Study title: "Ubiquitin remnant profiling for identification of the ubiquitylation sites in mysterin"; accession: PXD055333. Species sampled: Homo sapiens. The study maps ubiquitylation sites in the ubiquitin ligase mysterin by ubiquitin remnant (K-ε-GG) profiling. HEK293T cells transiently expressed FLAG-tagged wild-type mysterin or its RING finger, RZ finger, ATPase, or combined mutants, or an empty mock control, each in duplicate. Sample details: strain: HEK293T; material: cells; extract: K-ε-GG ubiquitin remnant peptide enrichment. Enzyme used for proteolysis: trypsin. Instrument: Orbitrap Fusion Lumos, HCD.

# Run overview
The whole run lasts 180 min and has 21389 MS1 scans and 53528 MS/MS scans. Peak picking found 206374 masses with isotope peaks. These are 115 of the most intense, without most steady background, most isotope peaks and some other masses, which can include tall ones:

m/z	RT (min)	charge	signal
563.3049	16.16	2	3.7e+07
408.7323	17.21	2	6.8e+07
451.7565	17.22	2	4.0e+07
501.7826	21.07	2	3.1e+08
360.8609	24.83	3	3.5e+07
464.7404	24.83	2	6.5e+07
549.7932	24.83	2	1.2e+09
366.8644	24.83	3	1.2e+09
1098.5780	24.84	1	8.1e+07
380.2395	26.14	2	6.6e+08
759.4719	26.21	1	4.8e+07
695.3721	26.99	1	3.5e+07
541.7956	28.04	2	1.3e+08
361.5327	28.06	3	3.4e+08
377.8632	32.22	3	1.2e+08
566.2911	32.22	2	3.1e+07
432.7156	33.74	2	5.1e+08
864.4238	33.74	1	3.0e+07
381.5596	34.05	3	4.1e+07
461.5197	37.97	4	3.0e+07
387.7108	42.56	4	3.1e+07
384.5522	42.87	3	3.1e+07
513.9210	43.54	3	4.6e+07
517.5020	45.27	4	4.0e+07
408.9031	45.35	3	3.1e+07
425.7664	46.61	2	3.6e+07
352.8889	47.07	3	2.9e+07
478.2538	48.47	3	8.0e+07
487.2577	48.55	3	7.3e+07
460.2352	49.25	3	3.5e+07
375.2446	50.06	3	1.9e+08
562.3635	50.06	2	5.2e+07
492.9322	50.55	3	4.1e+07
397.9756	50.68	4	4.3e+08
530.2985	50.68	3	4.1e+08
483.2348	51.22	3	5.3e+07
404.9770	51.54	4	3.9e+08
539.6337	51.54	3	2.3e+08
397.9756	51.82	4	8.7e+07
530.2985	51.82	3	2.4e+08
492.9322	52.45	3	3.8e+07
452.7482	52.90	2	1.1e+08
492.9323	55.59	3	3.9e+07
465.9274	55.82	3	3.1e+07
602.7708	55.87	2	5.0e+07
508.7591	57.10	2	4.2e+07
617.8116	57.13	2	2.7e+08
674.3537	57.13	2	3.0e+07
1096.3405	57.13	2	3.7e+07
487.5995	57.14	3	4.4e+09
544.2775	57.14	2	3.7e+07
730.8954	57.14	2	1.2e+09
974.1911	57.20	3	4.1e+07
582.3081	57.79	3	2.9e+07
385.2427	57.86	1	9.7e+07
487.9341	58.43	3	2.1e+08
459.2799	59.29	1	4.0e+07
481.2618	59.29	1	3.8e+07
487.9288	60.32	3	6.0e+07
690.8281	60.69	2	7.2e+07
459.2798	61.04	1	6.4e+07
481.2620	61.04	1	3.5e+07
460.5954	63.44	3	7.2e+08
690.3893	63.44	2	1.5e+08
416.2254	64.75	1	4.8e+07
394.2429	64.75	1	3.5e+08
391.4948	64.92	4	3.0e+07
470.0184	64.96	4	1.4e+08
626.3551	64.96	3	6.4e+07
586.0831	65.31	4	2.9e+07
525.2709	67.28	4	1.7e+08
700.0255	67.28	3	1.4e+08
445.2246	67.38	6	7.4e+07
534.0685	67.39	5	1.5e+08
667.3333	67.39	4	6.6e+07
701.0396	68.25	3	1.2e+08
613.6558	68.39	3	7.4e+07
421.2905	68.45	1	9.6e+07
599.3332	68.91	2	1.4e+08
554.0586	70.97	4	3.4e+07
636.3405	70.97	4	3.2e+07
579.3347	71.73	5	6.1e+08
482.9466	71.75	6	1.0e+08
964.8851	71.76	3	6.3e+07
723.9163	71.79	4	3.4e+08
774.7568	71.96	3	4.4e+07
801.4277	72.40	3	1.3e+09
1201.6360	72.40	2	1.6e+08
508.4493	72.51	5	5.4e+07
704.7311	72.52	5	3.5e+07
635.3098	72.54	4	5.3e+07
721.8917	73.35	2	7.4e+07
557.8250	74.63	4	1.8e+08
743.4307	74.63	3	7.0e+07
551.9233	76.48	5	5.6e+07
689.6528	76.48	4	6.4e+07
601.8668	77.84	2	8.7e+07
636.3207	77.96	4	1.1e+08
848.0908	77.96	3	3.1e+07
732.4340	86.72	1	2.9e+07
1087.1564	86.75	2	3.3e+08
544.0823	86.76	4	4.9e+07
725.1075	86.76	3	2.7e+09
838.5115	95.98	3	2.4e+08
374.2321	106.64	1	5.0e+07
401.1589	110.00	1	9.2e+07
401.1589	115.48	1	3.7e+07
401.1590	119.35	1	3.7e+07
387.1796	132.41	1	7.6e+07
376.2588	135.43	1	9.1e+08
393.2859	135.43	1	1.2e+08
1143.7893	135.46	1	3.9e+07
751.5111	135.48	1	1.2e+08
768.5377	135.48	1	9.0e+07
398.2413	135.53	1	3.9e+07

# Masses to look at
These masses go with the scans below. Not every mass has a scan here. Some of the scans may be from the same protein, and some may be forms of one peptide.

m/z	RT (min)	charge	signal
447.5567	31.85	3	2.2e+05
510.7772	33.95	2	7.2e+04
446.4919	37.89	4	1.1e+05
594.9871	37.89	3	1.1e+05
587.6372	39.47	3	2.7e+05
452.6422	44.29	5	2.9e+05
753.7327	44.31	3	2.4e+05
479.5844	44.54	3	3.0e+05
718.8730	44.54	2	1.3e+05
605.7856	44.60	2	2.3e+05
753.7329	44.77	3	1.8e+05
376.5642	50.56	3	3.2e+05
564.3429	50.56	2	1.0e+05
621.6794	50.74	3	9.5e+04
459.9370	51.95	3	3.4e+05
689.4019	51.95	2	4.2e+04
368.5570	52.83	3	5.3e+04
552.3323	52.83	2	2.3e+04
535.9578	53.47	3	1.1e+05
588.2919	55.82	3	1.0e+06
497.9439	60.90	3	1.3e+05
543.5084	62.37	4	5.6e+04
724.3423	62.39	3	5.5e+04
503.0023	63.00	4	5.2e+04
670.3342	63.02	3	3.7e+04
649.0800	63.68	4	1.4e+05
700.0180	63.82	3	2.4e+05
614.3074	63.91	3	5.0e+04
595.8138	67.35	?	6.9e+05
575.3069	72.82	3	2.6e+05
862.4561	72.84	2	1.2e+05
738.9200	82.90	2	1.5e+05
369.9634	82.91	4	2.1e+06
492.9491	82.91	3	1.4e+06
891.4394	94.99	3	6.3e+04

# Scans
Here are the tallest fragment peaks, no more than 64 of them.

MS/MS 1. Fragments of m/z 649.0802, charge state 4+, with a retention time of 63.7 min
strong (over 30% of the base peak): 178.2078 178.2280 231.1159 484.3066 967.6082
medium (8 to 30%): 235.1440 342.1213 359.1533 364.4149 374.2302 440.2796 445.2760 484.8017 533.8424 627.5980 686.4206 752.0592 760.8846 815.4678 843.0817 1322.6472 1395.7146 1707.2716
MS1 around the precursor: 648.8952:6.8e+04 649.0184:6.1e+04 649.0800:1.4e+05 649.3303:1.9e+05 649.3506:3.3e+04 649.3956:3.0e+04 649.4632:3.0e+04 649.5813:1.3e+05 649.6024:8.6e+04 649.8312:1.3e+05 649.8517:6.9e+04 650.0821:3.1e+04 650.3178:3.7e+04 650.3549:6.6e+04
Explained peaks: a(2) (235.1440), y(4) (445.2760), y(6) (686.4206), b(12)++ (760.8846), y(7) (815.4678), b(10) (1322.6472)
Rank 1: YVMTK(gg)HATIYPTEEELQAVQK (confidence 90%)
From: Zinc finger RNA-binding protein (ZFR, Q96KR1)

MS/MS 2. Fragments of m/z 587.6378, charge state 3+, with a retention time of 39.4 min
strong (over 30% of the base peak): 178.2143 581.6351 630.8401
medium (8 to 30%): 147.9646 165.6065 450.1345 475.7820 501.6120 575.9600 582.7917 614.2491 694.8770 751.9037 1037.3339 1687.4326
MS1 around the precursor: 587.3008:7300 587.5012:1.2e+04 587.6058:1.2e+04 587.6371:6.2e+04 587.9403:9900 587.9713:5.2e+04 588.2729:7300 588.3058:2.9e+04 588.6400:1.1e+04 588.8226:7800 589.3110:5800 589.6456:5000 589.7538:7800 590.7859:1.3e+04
Explained peaks: y(12)+++ (501.6120), parent-H2O+++ (581.6351), y(10)++ (630.8401), y(11)++ (694.8770), y(12)++ (751.9037)
Rank 1: EENKGGEDKLK(gg)MIR (confidence 30%); or EENKGGEDK(gg)LKMIR (confidence 30%); or anything else (confidence 40%)
From: 14-3-3 protein epsilon (YWHAE, P62258), if the peptide is right

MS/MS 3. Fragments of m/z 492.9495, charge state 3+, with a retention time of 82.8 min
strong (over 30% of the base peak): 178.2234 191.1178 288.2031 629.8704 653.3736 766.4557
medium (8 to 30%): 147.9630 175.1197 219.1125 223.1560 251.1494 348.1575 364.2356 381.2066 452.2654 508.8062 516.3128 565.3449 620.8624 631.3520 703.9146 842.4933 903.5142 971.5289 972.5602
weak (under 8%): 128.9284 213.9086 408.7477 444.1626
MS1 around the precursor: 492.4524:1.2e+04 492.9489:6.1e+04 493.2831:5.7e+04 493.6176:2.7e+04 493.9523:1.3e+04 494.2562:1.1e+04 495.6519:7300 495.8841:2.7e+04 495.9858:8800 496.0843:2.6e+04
Explained peaks: y(1) (175.1197), a(2) (191.1178), b(2) (219.1125), int LH-CO (223.1560), int LH (251.1494), y(2) (288.2031), b(3) (348.1575), int LLH (364.2356), y(7)++ (452.2654), y(8)++ (508.8062), y(4) (516.3128), y(9)++ (565.3449), y(10)-H2O++ (620.8624), y(10)++ (629.8704), y(5) (653.3736), y(6) (766.4557), y(7) (903.5142)
Rank 1: AFELLHLHLDLR (confidence 99%)
From: Aminopeptidase B (RNPEP, Q9H4A4)

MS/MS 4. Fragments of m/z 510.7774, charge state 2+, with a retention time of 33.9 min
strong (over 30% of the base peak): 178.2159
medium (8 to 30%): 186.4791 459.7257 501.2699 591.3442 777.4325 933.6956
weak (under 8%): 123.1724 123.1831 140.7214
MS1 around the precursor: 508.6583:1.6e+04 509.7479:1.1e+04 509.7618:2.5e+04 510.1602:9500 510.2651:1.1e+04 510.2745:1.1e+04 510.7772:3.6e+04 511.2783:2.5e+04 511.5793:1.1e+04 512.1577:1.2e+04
Explained peaks: y(4) (591.3442), y(5) (777.4325)
Rank 1: GSVWTK(gg)TK (confidence 75%); or GSVWTKTK(gg) (confidence 15%)
From: Protein ERGIC-53 (LMAN1, P49257)

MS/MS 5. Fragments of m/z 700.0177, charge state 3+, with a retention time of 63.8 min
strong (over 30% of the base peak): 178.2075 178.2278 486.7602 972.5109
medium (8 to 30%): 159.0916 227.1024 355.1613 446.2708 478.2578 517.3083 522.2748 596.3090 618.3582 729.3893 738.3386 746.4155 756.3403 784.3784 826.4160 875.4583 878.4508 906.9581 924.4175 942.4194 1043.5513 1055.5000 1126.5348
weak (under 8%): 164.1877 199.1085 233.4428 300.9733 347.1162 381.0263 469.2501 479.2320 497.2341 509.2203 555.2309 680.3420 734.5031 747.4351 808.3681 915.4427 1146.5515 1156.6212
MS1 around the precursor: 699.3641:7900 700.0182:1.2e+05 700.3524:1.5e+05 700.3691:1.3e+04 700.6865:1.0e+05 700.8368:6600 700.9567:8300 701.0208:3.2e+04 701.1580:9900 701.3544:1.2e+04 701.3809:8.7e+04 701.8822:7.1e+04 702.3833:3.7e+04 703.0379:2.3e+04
Explained peaks: imm(W) (159.0916), int PE-CO (199.1085), int PE (227.1024), int C(cam)W (347.1162), int PEQ (355.1613), y(3) (446.2708), b(6)-H2O (479.2320), y(8)++ (486.7602), b(6) (497.2341), y(4) (517.3083), y(9)++ (522.2748), b(7) (596.3090), y(5) (618.3582), y(6)-NH3 (729.3893), y(6) (746.4155), b(8) (756.3403), y(7) (875.4583), y(15)++ (878.4508), y(16)++ (906.9581), b(9)-H2O (924.4175), b(9) (942.4194), y(8) (972.5109), y(9) (1043.5513), b(10) (1055.5000), b(11) (1126.5348), y(10) (1156.6212)
Rank 1: VGEGPGVC(cam)WLAPEQTAGK(gg)K (confidence 98%)
From: Aminopeptidase B (RNPEP, Q9H4A4)

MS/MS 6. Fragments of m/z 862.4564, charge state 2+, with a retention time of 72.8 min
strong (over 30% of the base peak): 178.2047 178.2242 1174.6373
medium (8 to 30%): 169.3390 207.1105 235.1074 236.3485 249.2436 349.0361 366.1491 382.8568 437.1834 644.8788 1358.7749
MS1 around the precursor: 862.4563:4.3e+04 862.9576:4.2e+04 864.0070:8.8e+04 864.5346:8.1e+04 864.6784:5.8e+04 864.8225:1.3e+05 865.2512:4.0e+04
Explained peaks: a(2) (207.1105), b(2) (235.1074), b(3) (366.1491), b(4) (437.1834), y(9) (1174.6373), y(11) (1358.7749)
Rank 1: SFMALSQDIQK(gg)TIK (confidence 85%); or anything else (confidence 15%)
From: Caprin-1 (CAPRIN1, Q14444)

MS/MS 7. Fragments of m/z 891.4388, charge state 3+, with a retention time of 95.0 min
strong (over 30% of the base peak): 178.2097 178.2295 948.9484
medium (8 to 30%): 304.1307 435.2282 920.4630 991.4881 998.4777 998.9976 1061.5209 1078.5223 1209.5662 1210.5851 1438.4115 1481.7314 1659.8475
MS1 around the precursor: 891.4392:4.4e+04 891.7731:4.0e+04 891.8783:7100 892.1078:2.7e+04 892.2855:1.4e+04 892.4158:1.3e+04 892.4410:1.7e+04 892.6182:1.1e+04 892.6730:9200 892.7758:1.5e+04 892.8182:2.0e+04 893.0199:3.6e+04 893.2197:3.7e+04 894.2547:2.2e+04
Explained peaks: b(3)-H2O (304.1307), b(4) (435.2282), y(6) (920.4630), y(16)++ (948.9484), y(7) (991.4881), y(17)++ (998.4777), y(8)-NH3 (1061.5209), y(8) (1078.5223), y(9) (1209.5662)
Rank 1: YSALIEVPDGFTAVMSASTWEK(gg)R (confidence 90%)
From: Aminopeptidase B (RNPEP, Q9H4A4)

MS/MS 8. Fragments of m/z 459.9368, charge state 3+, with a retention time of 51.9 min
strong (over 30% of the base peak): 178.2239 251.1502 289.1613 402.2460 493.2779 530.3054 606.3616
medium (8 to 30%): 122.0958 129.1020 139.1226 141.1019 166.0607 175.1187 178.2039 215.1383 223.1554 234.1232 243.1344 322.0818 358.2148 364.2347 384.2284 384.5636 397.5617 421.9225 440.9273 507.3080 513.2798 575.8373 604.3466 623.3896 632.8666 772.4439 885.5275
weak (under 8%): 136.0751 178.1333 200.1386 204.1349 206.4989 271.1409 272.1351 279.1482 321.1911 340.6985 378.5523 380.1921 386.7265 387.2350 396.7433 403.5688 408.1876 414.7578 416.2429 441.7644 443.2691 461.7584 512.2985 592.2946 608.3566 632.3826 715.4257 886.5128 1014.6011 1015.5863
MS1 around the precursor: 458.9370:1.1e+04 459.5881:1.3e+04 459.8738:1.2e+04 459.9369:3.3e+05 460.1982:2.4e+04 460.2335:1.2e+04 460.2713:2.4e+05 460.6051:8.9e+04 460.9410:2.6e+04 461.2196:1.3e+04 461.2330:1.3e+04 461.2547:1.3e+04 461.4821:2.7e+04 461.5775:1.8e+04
Explained peaks: y(1) (175.1187), int LE-CO (215.1383), a(2) (223.1554), int LE (243.1344), b(2) (251.1502), y(2)-NH3 (272.1351), y(2) (289.1613), b(3) (364.2347), int HLE (380.1921), y(5)++ (386.7265), y(3) (402.2460), b(6)-NH3++ (416.2429), y(6)++ (443.2691), b(4) (493.2779), y(4)-H2O (512.2985), y(4)-NH3 (513.2798), y(4) (530.3054), b(5) (606.3616), y(9)++ (632.8666), y(5) (772.4439), y(6) (885.5275)
Rank 1: IHLEIK(gg)QLNR (confidence 99%)
From: Protein ERGIC-53 (LMAN1, P49257)

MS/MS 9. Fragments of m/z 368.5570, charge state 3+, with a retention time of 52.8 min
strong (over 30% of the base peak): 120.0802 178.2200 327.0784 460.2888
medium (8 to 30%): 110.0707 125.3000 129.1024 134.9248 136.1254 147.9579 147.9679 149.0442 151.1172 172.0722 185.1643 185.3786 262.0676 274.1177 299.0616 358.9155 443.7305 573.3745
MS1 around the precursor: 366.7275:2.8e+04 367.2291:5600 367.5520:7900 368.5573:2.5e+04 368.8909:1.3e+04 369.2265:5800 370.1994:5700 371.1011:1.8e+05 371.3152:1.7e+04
Explained peaks: imm(F) (120.0802), y(1)-H2O (129.1024), b(2) (172.0722), y(3) (460.2888), y(4) (573.3745)
Rank 1: GNFLVLK(gg)AK (confidence 85%); or anything else (confidence 15%)
From: Zinc phosphodiesterase ELAC protein 2 (ELAC2, Q9BQ52)

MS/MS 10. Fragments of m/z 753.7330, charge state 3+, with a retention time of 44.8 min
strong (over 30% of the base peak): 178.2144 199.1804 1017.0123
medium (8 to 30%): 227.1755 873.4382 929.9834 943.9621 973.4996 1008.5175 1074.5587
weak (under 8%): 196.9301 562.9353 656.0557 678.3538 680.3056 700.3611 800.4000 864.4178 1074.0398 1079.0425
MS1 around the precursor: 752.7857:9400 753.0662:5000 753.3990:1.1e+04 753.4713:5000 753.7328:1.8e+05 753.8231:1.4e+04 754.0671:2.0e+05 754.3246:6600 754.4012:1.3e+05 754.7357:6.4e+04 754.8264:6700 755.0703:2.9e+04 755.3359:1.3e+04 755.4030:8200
Explained peaks: a(2) (199.1804), b(2) (227.1755), y(13)-NH3++ (800.4000), y(14)++ (873.4382), y(15)++ (929.9834), y(16)++ (973.4996), y(17)++ (1017.0123)
Rank 1: IISSIEQKEENKGGEDK(gg)LK (confidence 30%); or IISSIEQKEENK(gg)GGEDKLK (confidence 25%); or IISSIEQK(gg)EENKGGEDKLK (confidence 20%); or IISSIEQKEENKGGEDKLK(gg) (confidence 10%)
From: 14-3-3 protein epsilon (YWHAE, P62258)

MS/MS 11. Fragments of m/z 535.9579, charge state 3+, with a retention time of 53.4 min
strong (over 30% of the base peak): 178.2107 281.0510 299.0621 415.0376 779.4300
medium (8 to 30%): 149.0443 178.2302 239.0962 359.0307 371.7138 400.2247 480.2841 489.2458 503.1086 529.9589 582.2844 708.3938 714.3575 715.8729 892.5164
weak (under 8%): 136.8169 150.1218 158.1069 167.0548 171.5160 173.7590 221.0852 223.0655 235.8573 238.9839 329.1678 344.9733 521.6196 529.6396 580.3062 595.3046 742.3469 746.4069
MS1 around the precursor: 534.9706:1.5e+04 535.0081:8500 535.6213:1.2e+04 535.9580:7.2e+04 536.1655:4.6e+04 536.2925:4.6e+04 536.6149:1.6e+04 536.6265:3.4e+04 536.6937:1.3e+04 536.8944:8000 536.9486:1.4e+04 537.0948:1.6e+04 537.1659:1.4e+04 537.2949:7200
Explained peaks: y(4) (480.2841), parent-H2O+++ (529.9589), y(5) (595.3046), y(6) (708.3938), b(5) (714.3575), y(7) (779.4300), y(8) (892.5164)
Rank 1: ERGEK(gg)LALDYGIK (confidence 45%); or ERGEK(gg)LAIDYGIK (confidence 45%)
From: Ras-related protein Rab-8A (RAB8A, P61006) (or a close relative)

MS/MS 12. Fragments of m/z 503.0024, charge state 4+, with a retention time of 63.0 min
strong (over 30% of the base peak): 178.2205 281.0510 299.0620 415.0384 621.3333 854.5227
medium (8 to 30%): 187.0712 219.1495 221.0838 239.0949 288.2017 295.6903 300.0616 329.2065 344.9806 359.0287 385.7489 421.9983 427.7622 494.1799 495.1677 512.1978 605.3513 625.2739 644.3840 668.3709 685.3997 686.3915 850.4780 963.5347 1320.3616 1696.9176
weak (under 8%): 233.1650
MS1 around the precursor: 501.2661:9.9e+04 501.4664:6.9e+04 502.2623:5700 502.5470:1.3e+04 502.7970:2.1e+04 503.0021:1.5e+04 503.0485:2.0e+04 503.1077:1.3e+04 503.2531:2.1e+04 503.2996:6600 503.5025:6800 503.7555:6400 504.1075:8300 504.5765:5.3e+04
Explained peaks: y(2) (288.2017), y(6)++ (427.7622), b(4)-H2O (494.1799), b(4)-NH3 (495.1677), b(4) (512.1978), b(5) (625.2739), y(4) (644.3840), y(6) (854.5227)
Rank 1: QHMDITGEENPLNK(gg)LR (confidence 90%)
From: Aminopeptidase B (RNPEP, Q9H4A4)

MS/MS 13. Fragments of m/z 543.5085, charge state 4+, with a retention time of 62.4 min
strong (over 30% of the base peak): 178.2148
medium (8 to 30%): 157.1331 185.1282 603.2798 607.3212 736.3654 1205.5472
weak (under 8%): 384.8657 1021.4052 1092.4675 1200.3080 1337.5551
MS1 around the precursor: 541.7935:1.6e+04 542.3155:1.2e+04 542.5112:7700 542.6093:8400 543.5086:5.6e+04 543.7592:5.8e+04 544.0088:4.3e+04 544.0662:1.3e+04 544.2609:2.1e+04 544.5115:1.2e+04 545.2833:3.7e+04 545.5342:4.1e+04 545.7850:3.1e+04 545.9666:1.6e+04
Explained peaks: a(2) (157.1331), b(2) (185.1282), b(10)++ (603.2798), y(4) (607.3212), y(5) (736.3654), b(10) (1205.5472)
Rank 1: LAEQAERYDEMVESMK(gg)K (confidence 90%)
From: 14-3-3 protein epsilon (YWHAE, P62258)

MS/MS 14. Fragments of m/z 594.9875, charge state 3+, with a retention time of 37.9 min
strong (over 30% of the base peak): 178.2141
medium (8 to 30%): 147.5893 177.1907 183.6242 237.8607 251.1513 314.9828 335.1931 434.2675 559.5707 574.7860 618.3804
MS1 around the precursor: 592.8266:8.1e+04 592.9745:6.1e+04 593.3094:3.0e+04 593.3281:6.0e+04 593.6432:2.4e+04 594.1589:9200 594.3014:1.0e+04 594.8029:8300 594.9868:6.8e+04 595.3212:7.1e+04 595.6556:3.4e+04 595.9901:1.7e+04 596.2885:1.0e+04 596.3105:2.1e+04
Explained peaks: b(2) (251.1513), y(3) (335.1931), y(4) (434.2675), b(10)-NH3++ (574.7860), y(6) (618.3804)
Rank 1: LHAATSK(gg)NNNLAVTSK (confidence 90%)
From: V-type proton ATPase subunit C 1 (ATP6V1C1, P21283)

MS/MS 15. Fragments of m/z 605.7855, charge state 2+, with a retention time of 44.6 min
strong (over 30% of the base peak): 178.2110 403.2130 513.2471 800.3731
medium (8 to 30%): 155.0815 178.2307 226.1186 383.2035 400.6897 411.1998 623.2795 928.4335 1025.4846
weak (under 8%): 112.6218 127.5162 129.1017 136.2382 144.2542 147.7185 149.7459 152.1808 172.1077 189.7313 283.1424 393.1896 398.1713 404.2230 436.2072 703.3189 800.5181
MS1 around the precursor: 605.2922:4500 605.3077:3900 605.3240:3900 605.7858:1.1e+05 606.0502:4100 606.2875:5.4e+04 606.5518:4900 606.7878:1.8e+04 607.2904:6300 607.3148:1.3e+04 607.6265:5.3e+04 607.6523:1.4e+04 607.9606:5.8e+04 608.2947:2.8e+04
Explained peaks: int PG (155.0815), int PQ (226.1186), b(4) (283.1424), a(6) (383.2035), b(6)-H2O (393.1896), y(7)++ (400.6897), y(3) (403.2130), b(6) (411.1998), y(8)++ (436.2072), y(10)++ (513.2471), y(6) (703.3189), y(7) (800.3731), y(9) (928.4335), y(10) (1025.4846)
Rank 1: GGAPGAPQGDPMR (confidence 99%)
From: E3 ubiquitin-protein ligase RNF26 (RNF26, Q9BY78)

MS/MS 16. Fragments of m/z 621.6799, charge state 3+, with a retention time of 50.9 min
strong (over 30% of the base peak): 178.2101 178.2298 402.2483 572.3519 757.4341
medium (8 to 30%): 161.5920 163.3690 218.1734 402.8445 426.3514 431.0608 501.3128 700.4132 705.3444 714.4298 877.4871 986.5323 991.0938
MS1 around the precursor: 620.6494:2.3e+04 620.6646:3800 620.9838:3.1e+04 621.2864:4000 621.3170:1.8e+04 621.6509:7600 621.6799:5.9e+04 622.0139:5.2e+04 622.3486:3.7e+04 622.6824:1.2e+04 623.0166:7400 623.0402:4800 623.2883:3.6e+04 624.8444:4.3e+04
Explained peaks: y(3) (402.2483), y(4) (501.3128), y(5) (572.3519), y(6) (700.4132), b(5) (714.4298), y(7) (757.4341), b(6) (877.4871), y(9) (986.5323)
Rank 1: KK(gg)PFVYTQGQAVLNR (confidence 50%); or K(gg)KPFVYTQGQAVLNR (confidence 45%)
From: Aminopeptidase B (RNPEP, Q9H4A4)

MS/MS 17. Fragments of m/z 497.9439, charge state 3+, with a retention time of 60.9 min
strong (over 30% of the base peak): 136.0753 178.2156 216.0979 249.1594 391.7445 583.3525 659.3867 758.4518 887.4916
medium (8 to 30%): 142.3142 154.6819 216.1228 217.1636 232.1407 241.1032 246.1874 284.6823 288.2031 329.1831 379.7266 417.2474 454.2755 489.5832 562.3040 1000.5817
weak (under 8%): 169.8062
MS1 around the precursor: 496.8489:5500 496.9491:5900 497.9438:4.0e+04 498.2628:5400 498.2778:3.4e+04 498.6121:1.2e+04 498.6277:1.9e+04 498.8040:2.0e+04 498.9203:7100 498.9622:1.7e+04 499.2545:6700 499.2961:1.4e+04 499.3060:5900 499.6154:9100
Explained peaks: imm(Y) (136.0753), int TN (216.0979), a(2) (249.1594), y(2) (288.2031), int ITN (329.1831), y(5)++ (379.7266), y(3) (417.2474), y(4) (659.3867), y(5) (758.4518), y(6) (887.4916), y(7) (1000.5817)
Rank 1: YITNLEVK(gg)ELR (confidence 90%); or YLTNLEVK(gg)ELR (confidence 5%)
From: Testis-specific Y-encoded-like protein 1 (TSPYL1, Q9H0U9) (or a close relative)

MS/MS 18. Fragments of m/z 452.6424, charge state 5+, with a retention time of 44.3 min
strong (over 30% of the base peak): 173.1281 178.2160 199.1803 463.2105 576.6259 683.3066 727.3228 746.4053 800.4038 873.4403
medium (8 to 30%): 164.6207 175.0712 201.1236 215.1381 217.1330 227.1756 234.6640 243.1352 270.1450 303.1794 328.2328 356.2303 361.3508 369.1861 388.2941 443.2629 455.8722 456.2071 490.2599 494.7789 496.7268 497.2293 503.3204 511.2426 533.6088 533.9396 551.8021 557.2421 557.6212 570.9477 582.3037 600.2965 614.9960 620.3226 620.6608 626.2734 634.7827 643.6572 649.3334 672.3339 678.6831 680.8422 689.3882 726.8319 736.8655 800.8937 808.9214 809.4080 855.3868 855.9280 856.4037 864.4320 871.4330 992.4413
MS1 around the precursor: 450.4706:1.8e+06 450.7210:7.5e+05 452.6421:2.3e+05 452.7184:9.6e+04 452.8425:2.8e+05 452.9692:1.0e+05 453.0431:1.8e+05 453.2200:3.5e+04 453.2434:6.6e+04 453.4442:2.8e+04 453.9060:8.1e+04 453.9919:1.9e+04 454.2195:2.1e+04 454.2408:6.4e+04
Explained peaks: a(2) (199.1803), b(2) (227.1756), y(3) (388.2941), y(8)++ (494.7789), y(4) (503.3204), y(9)++ (551.8021), y(15)+++ (620.3226), y(15)+++ 13C (620.6608), y(16)+++ (649.3334), y(11)-NH3++ (672.3339), y(11)++ (680.8422), y(6) (689.3882), y(7) (746.4053), y(13)-NH3++ (800.4038), y(13)++ (808.9214), y(14)-H2O++ (864.4320), y(14)++ (873.4403)
Rank 1: IISSIEQKEENK(gg)GGEDKLK (confidence 98%)
From: 14-3-3 protein epsilon (YWHAE, P62258)

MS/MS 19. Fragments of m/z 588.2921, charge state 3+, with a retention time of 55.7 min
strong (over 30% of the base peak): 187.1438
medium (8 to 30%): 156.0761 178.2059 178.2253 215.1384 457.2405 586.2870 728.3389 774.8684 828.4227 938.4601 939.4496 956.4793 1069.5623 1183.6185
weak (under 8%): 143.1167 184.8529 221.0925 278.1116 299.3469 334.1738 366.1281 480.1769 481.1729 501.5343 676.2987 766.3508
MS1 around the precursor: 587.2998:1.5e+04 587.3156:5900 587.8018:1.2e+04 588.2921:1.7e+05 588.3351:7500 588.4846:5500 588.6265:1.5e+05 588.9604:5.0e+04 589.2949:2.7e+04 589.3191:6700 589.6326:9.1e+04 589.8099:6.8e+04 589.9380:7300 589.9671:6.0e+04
Explained peaks: nothing assigned
Rank 1: unidentified

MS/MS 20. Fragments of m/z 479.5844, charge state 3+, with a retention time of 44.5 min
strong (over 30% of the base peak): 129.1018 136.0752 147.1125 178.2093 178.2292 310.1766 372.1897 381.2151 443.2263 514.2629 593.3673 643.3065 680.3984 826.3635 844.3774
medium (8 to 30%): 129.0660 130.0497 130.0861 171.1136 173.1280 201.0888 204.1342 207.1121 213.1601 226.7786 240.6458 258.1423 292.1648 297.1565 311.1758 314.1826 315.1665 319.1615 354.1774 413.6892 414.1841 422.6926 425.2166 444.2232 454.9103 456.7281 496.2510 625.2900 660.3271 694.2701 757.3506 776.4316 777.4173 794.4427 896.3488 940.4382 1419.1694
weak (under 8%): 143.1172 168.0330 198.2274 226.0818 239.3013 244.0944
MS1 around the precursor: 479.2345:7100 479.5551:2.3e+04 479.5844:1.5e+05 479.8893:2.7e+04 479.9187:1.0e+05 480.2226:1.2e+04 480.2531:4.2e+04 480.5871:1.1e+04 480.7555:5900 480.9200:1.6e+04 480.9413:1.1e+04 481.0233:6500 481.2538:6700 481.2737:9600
Explained peaks: y(1)-H2O (129.1018), y(1)-NH3 (130.0861), imm(Y) (136.0752), int VA-CO (143.1172), y(1) (147.1125), int VA (171.1136), int EA (201.0888), int LV (213.1601), int EN-H2O (226.0818), y(4)++ (240.6458), int EN (244.0944), y(2)-H2O (292.1648), int NSL-H2O (297.1565), y(2) (310.1766), int NSL (315.1665), b(2)-H2O (354.1774), b(2) (372.1897), y(3) (381.2151), b(7)-H2O++ (413.6892), b(7)-NH3++ (414.1841), b(7)++ (422.6926), b(3)-H2O (425.2166), b(3) (443.2263), b(4)-H2O (496.2510), b(4) (514.2629), y(5) (593.3673), b(5)-H2O (625.2900), b(5) (643.3065), y(6) (680.3984), b(6) (757.3506), y(7)-H2O (776.4316), y(7)-NH3 (777.4173), y(7) (794.4427), b(7)-H2O (826.3635), b(7) (844.3774), b(8)-NH3 (940.4382)
Rank 1: K(gg)EAAENSLVAYK (confidence 99%)
From: 14-3-3 protein epsilon (YWHAE, P62258)

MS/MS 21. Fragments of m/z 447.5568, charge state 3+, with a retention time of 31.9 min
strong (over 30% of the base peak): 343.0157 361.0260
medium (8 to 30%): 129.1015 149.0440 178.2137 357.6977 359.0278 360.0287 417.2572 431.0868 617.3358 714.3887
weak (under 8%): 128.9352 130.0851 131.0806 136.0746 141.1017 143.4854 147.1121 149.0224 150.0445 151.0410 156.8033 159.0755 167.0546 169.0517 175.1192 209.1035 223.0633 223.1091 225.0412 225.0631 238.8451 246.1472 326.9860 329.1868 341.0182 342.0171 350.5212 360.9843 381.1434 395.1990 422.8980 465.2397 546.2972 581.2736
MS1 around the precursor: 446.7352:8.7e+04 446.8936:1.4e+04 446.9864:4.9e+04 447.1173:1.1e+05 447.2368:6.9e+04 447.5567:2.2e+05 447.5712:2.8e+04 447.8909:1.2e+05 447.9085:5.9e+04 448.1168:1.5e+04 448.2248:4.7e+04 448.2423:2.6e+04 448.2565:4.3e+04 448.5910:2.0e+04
Explained peaks: a(2) (131.0806), b(2) (159.0755), y(1) (175.1192), y(5)++ (357.6977), y(2) (417.2572), y(3) (546.2972), y(4) (617.3358), y(5) (714.3887)
Rank 1: SAQDGPAPAEK(gg)R (confidence 99%)
From: Zinc phosphodiesterase ELAC protein 2 (ELAC2, Q9BQ52)

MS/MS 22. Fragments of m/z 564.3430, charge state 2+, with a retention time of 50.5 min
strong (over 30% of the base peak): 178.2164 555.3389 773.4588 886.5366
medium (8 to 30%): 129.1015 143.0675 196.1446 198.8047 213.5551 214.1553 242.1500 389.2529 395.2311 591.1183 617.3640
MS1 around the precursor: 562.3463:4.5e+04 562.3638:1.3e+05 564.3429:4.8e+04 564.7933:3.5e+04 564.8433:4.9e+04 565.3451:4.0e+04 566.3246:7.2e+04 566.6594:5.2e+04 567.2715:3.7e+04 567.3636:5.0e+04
Explained peaks: y(1)-H2O (129.1015), a(2) (214.1553), b(2) (242.1500), y(2) (389.2529), b(4)-NH3 (395.2311), parent-H2O++ (555.3389), y(4) (617.3640), y(6) (773.4588), y(7) (886.5366)
Rank 1: QILGVIDK(gg)K (confidence 95%)
From: Caprin-1 (CAPRIN1, Q14444)

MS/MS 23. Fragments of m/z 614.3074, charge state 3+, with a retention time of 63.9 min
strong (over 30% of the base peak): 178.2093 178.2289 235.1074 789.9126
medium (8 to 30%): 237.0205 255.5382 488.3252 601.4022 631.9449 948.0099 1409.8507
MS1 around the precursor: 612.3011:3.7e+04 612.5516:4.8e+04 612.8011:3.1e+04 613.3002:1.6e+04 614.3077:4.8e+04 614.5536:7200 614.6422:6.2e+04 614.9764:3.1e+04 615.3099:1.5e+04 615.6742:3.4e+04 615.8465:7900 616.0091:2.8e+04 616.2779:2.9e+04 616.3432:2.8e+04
Explained peaks: a(2) (235.1074), y(3) (488.3252), y(4) (601.4022), y(13)++ (789.9126)
Rank 1: DFSAFKDADNELK(gg)VK (confidence 60%); or anything else (confidence 40%)
From: Metal transporter CNNM4 (CNNM4, Q6P4Q7), if the peptide is right

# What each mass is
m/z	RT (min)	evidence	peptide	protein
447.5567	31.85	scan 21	SAQDGPAPAEK(gg)R	ELAC2
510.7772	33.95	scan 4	GSVWTK(gg)TK (site uncertain)	LMAN1
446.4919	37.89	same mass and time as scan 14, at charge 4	LHAATSK(gg)NNNLAVTSK	ATP6V1C1
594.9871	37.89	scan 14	LHAATSK(gg)NNNLAVTSK	ATP6V1C1
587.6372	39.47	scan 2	EENKGGEDKLK(gg)MIR (only a guess)	YWHAE, if the peptide is right
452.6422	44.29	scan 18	IISSIEQKEENK(gg)GGEDKLK	YWHAE
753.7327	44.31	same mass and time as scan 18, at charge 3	IISSIEQKEENK(gg)GGEDKLK	YWHAE
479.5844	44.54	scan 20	K(gg)EAAENSLVAYK	YWHAE
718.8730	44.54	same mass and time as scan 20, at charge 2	K(gg)EAAENSLVAYK	YWHAE
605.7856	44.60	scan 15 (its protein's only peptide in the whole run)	GGAPGAPQGDPMR	RNF26 (rests on one peptide)
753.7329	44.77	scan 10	IISSIEQKEENKGGEDK(gg)LK (site uncertain)	YWHAE
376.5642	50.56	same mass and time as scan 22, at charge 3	QILGVIDK(gg)K	CAPRIN1
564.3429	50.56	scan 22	QILGVIDK(gg)K	CAPRIN1
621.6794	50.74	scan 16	KK(gg)PFVYTQGQAVLNR (site uncertain)	RNPEP
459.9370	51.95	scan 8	IHLEIK(gg)QLNR	LMAN1
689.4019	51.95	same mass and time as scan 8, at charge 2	IHLEIK(gg)QLNR	LMAN1
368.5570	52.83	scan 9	GNFLVLK(gg)AK	ELAC2
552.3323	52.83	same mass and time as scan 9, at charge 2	GNFLVLK(gg)AK	ELAC2
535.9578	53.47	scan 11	ERGEK(gg)LALDYGIK (I or L uncertain)	RAB8A (or a close relative)
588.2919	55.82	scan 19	no label	-
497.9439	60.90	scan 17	YITNLEVK(gg)ELR	TSPYL1 (or a close relative)
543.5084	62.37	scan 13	LAEQAERYDEMVESMK(gg)K	YWHAE
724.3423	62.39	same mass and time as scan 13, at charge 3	LAEQAERYDEMVESMK(gg)K	YWHAE
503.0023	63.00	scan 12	QHMDITGEENPLNK(gg)LR	RNPEP
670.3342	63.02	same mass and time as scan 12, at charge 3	QHMDITGEENPLNK(gg)LR	RNPEP
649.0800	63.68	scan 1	YVMTK(gg)HATIYPTEEELQAVQK	ZFR
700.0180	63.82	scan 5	VGEGPGVC(cam)WLAPEQTAGK(gg)K	RNPEP
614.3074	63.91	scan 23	DFSAFKDADNELK(gg)VK (uncertain)	CNNM4, if the peptide is right
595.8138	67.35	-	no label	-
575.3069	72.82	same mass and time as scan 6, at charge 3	SFMALSQDIQK(gg)TIK	CAPRIN1
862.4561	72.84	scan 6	SFMALSQDIQK(gg)TIK	CAPRIN1
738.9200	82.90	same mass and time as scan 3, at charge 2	AFELLHLHLDLR	RNPEP
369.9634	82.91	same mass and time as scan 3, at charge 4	AFELLHLHLDLR	RNPEP
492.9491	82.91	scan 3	AFELLHLHLDLR	RNPEP
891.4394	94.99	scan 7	YSALIEVPDGFTAVMSASTWEK(gg)R	RNPEP

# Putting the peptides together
- Scans 3, 5, 7, 12 and 16: 5 peptides of Aminopeptidase B (RNPEP, Q9H4A4). These scans cover residues 33-44, 144-176, 191-213 and 381-396 of its 650 residues.
- Scans 4 and 8: 2 peptides of Protein ERGIC-53 (LMAN1, P49257). These scans cover residues 91-98 and 341-350 of its 510 residues.
- Scans 6 and 22: 2 peptides of Caprin-1 (CAPRIN1, Q14444). These scans cover residues 56-64 and 115-128 of its 709 residues.
- Scans 9 and 21: 2 peptides of Zinc phosphodiesterase ELAC protein 2 (ELAC2, Q9BQ52). These scans cover residues 252-260 and 466-477 of its 826 residues.
- Scans 10, 13, 18 and 20: 3 peptides of 14-3-3 protein epsilon (YWHAE, P62258). These scans cover residues 13-29, 62-80 and 142-153 of its 255 residues. Scan 2 may belong here too.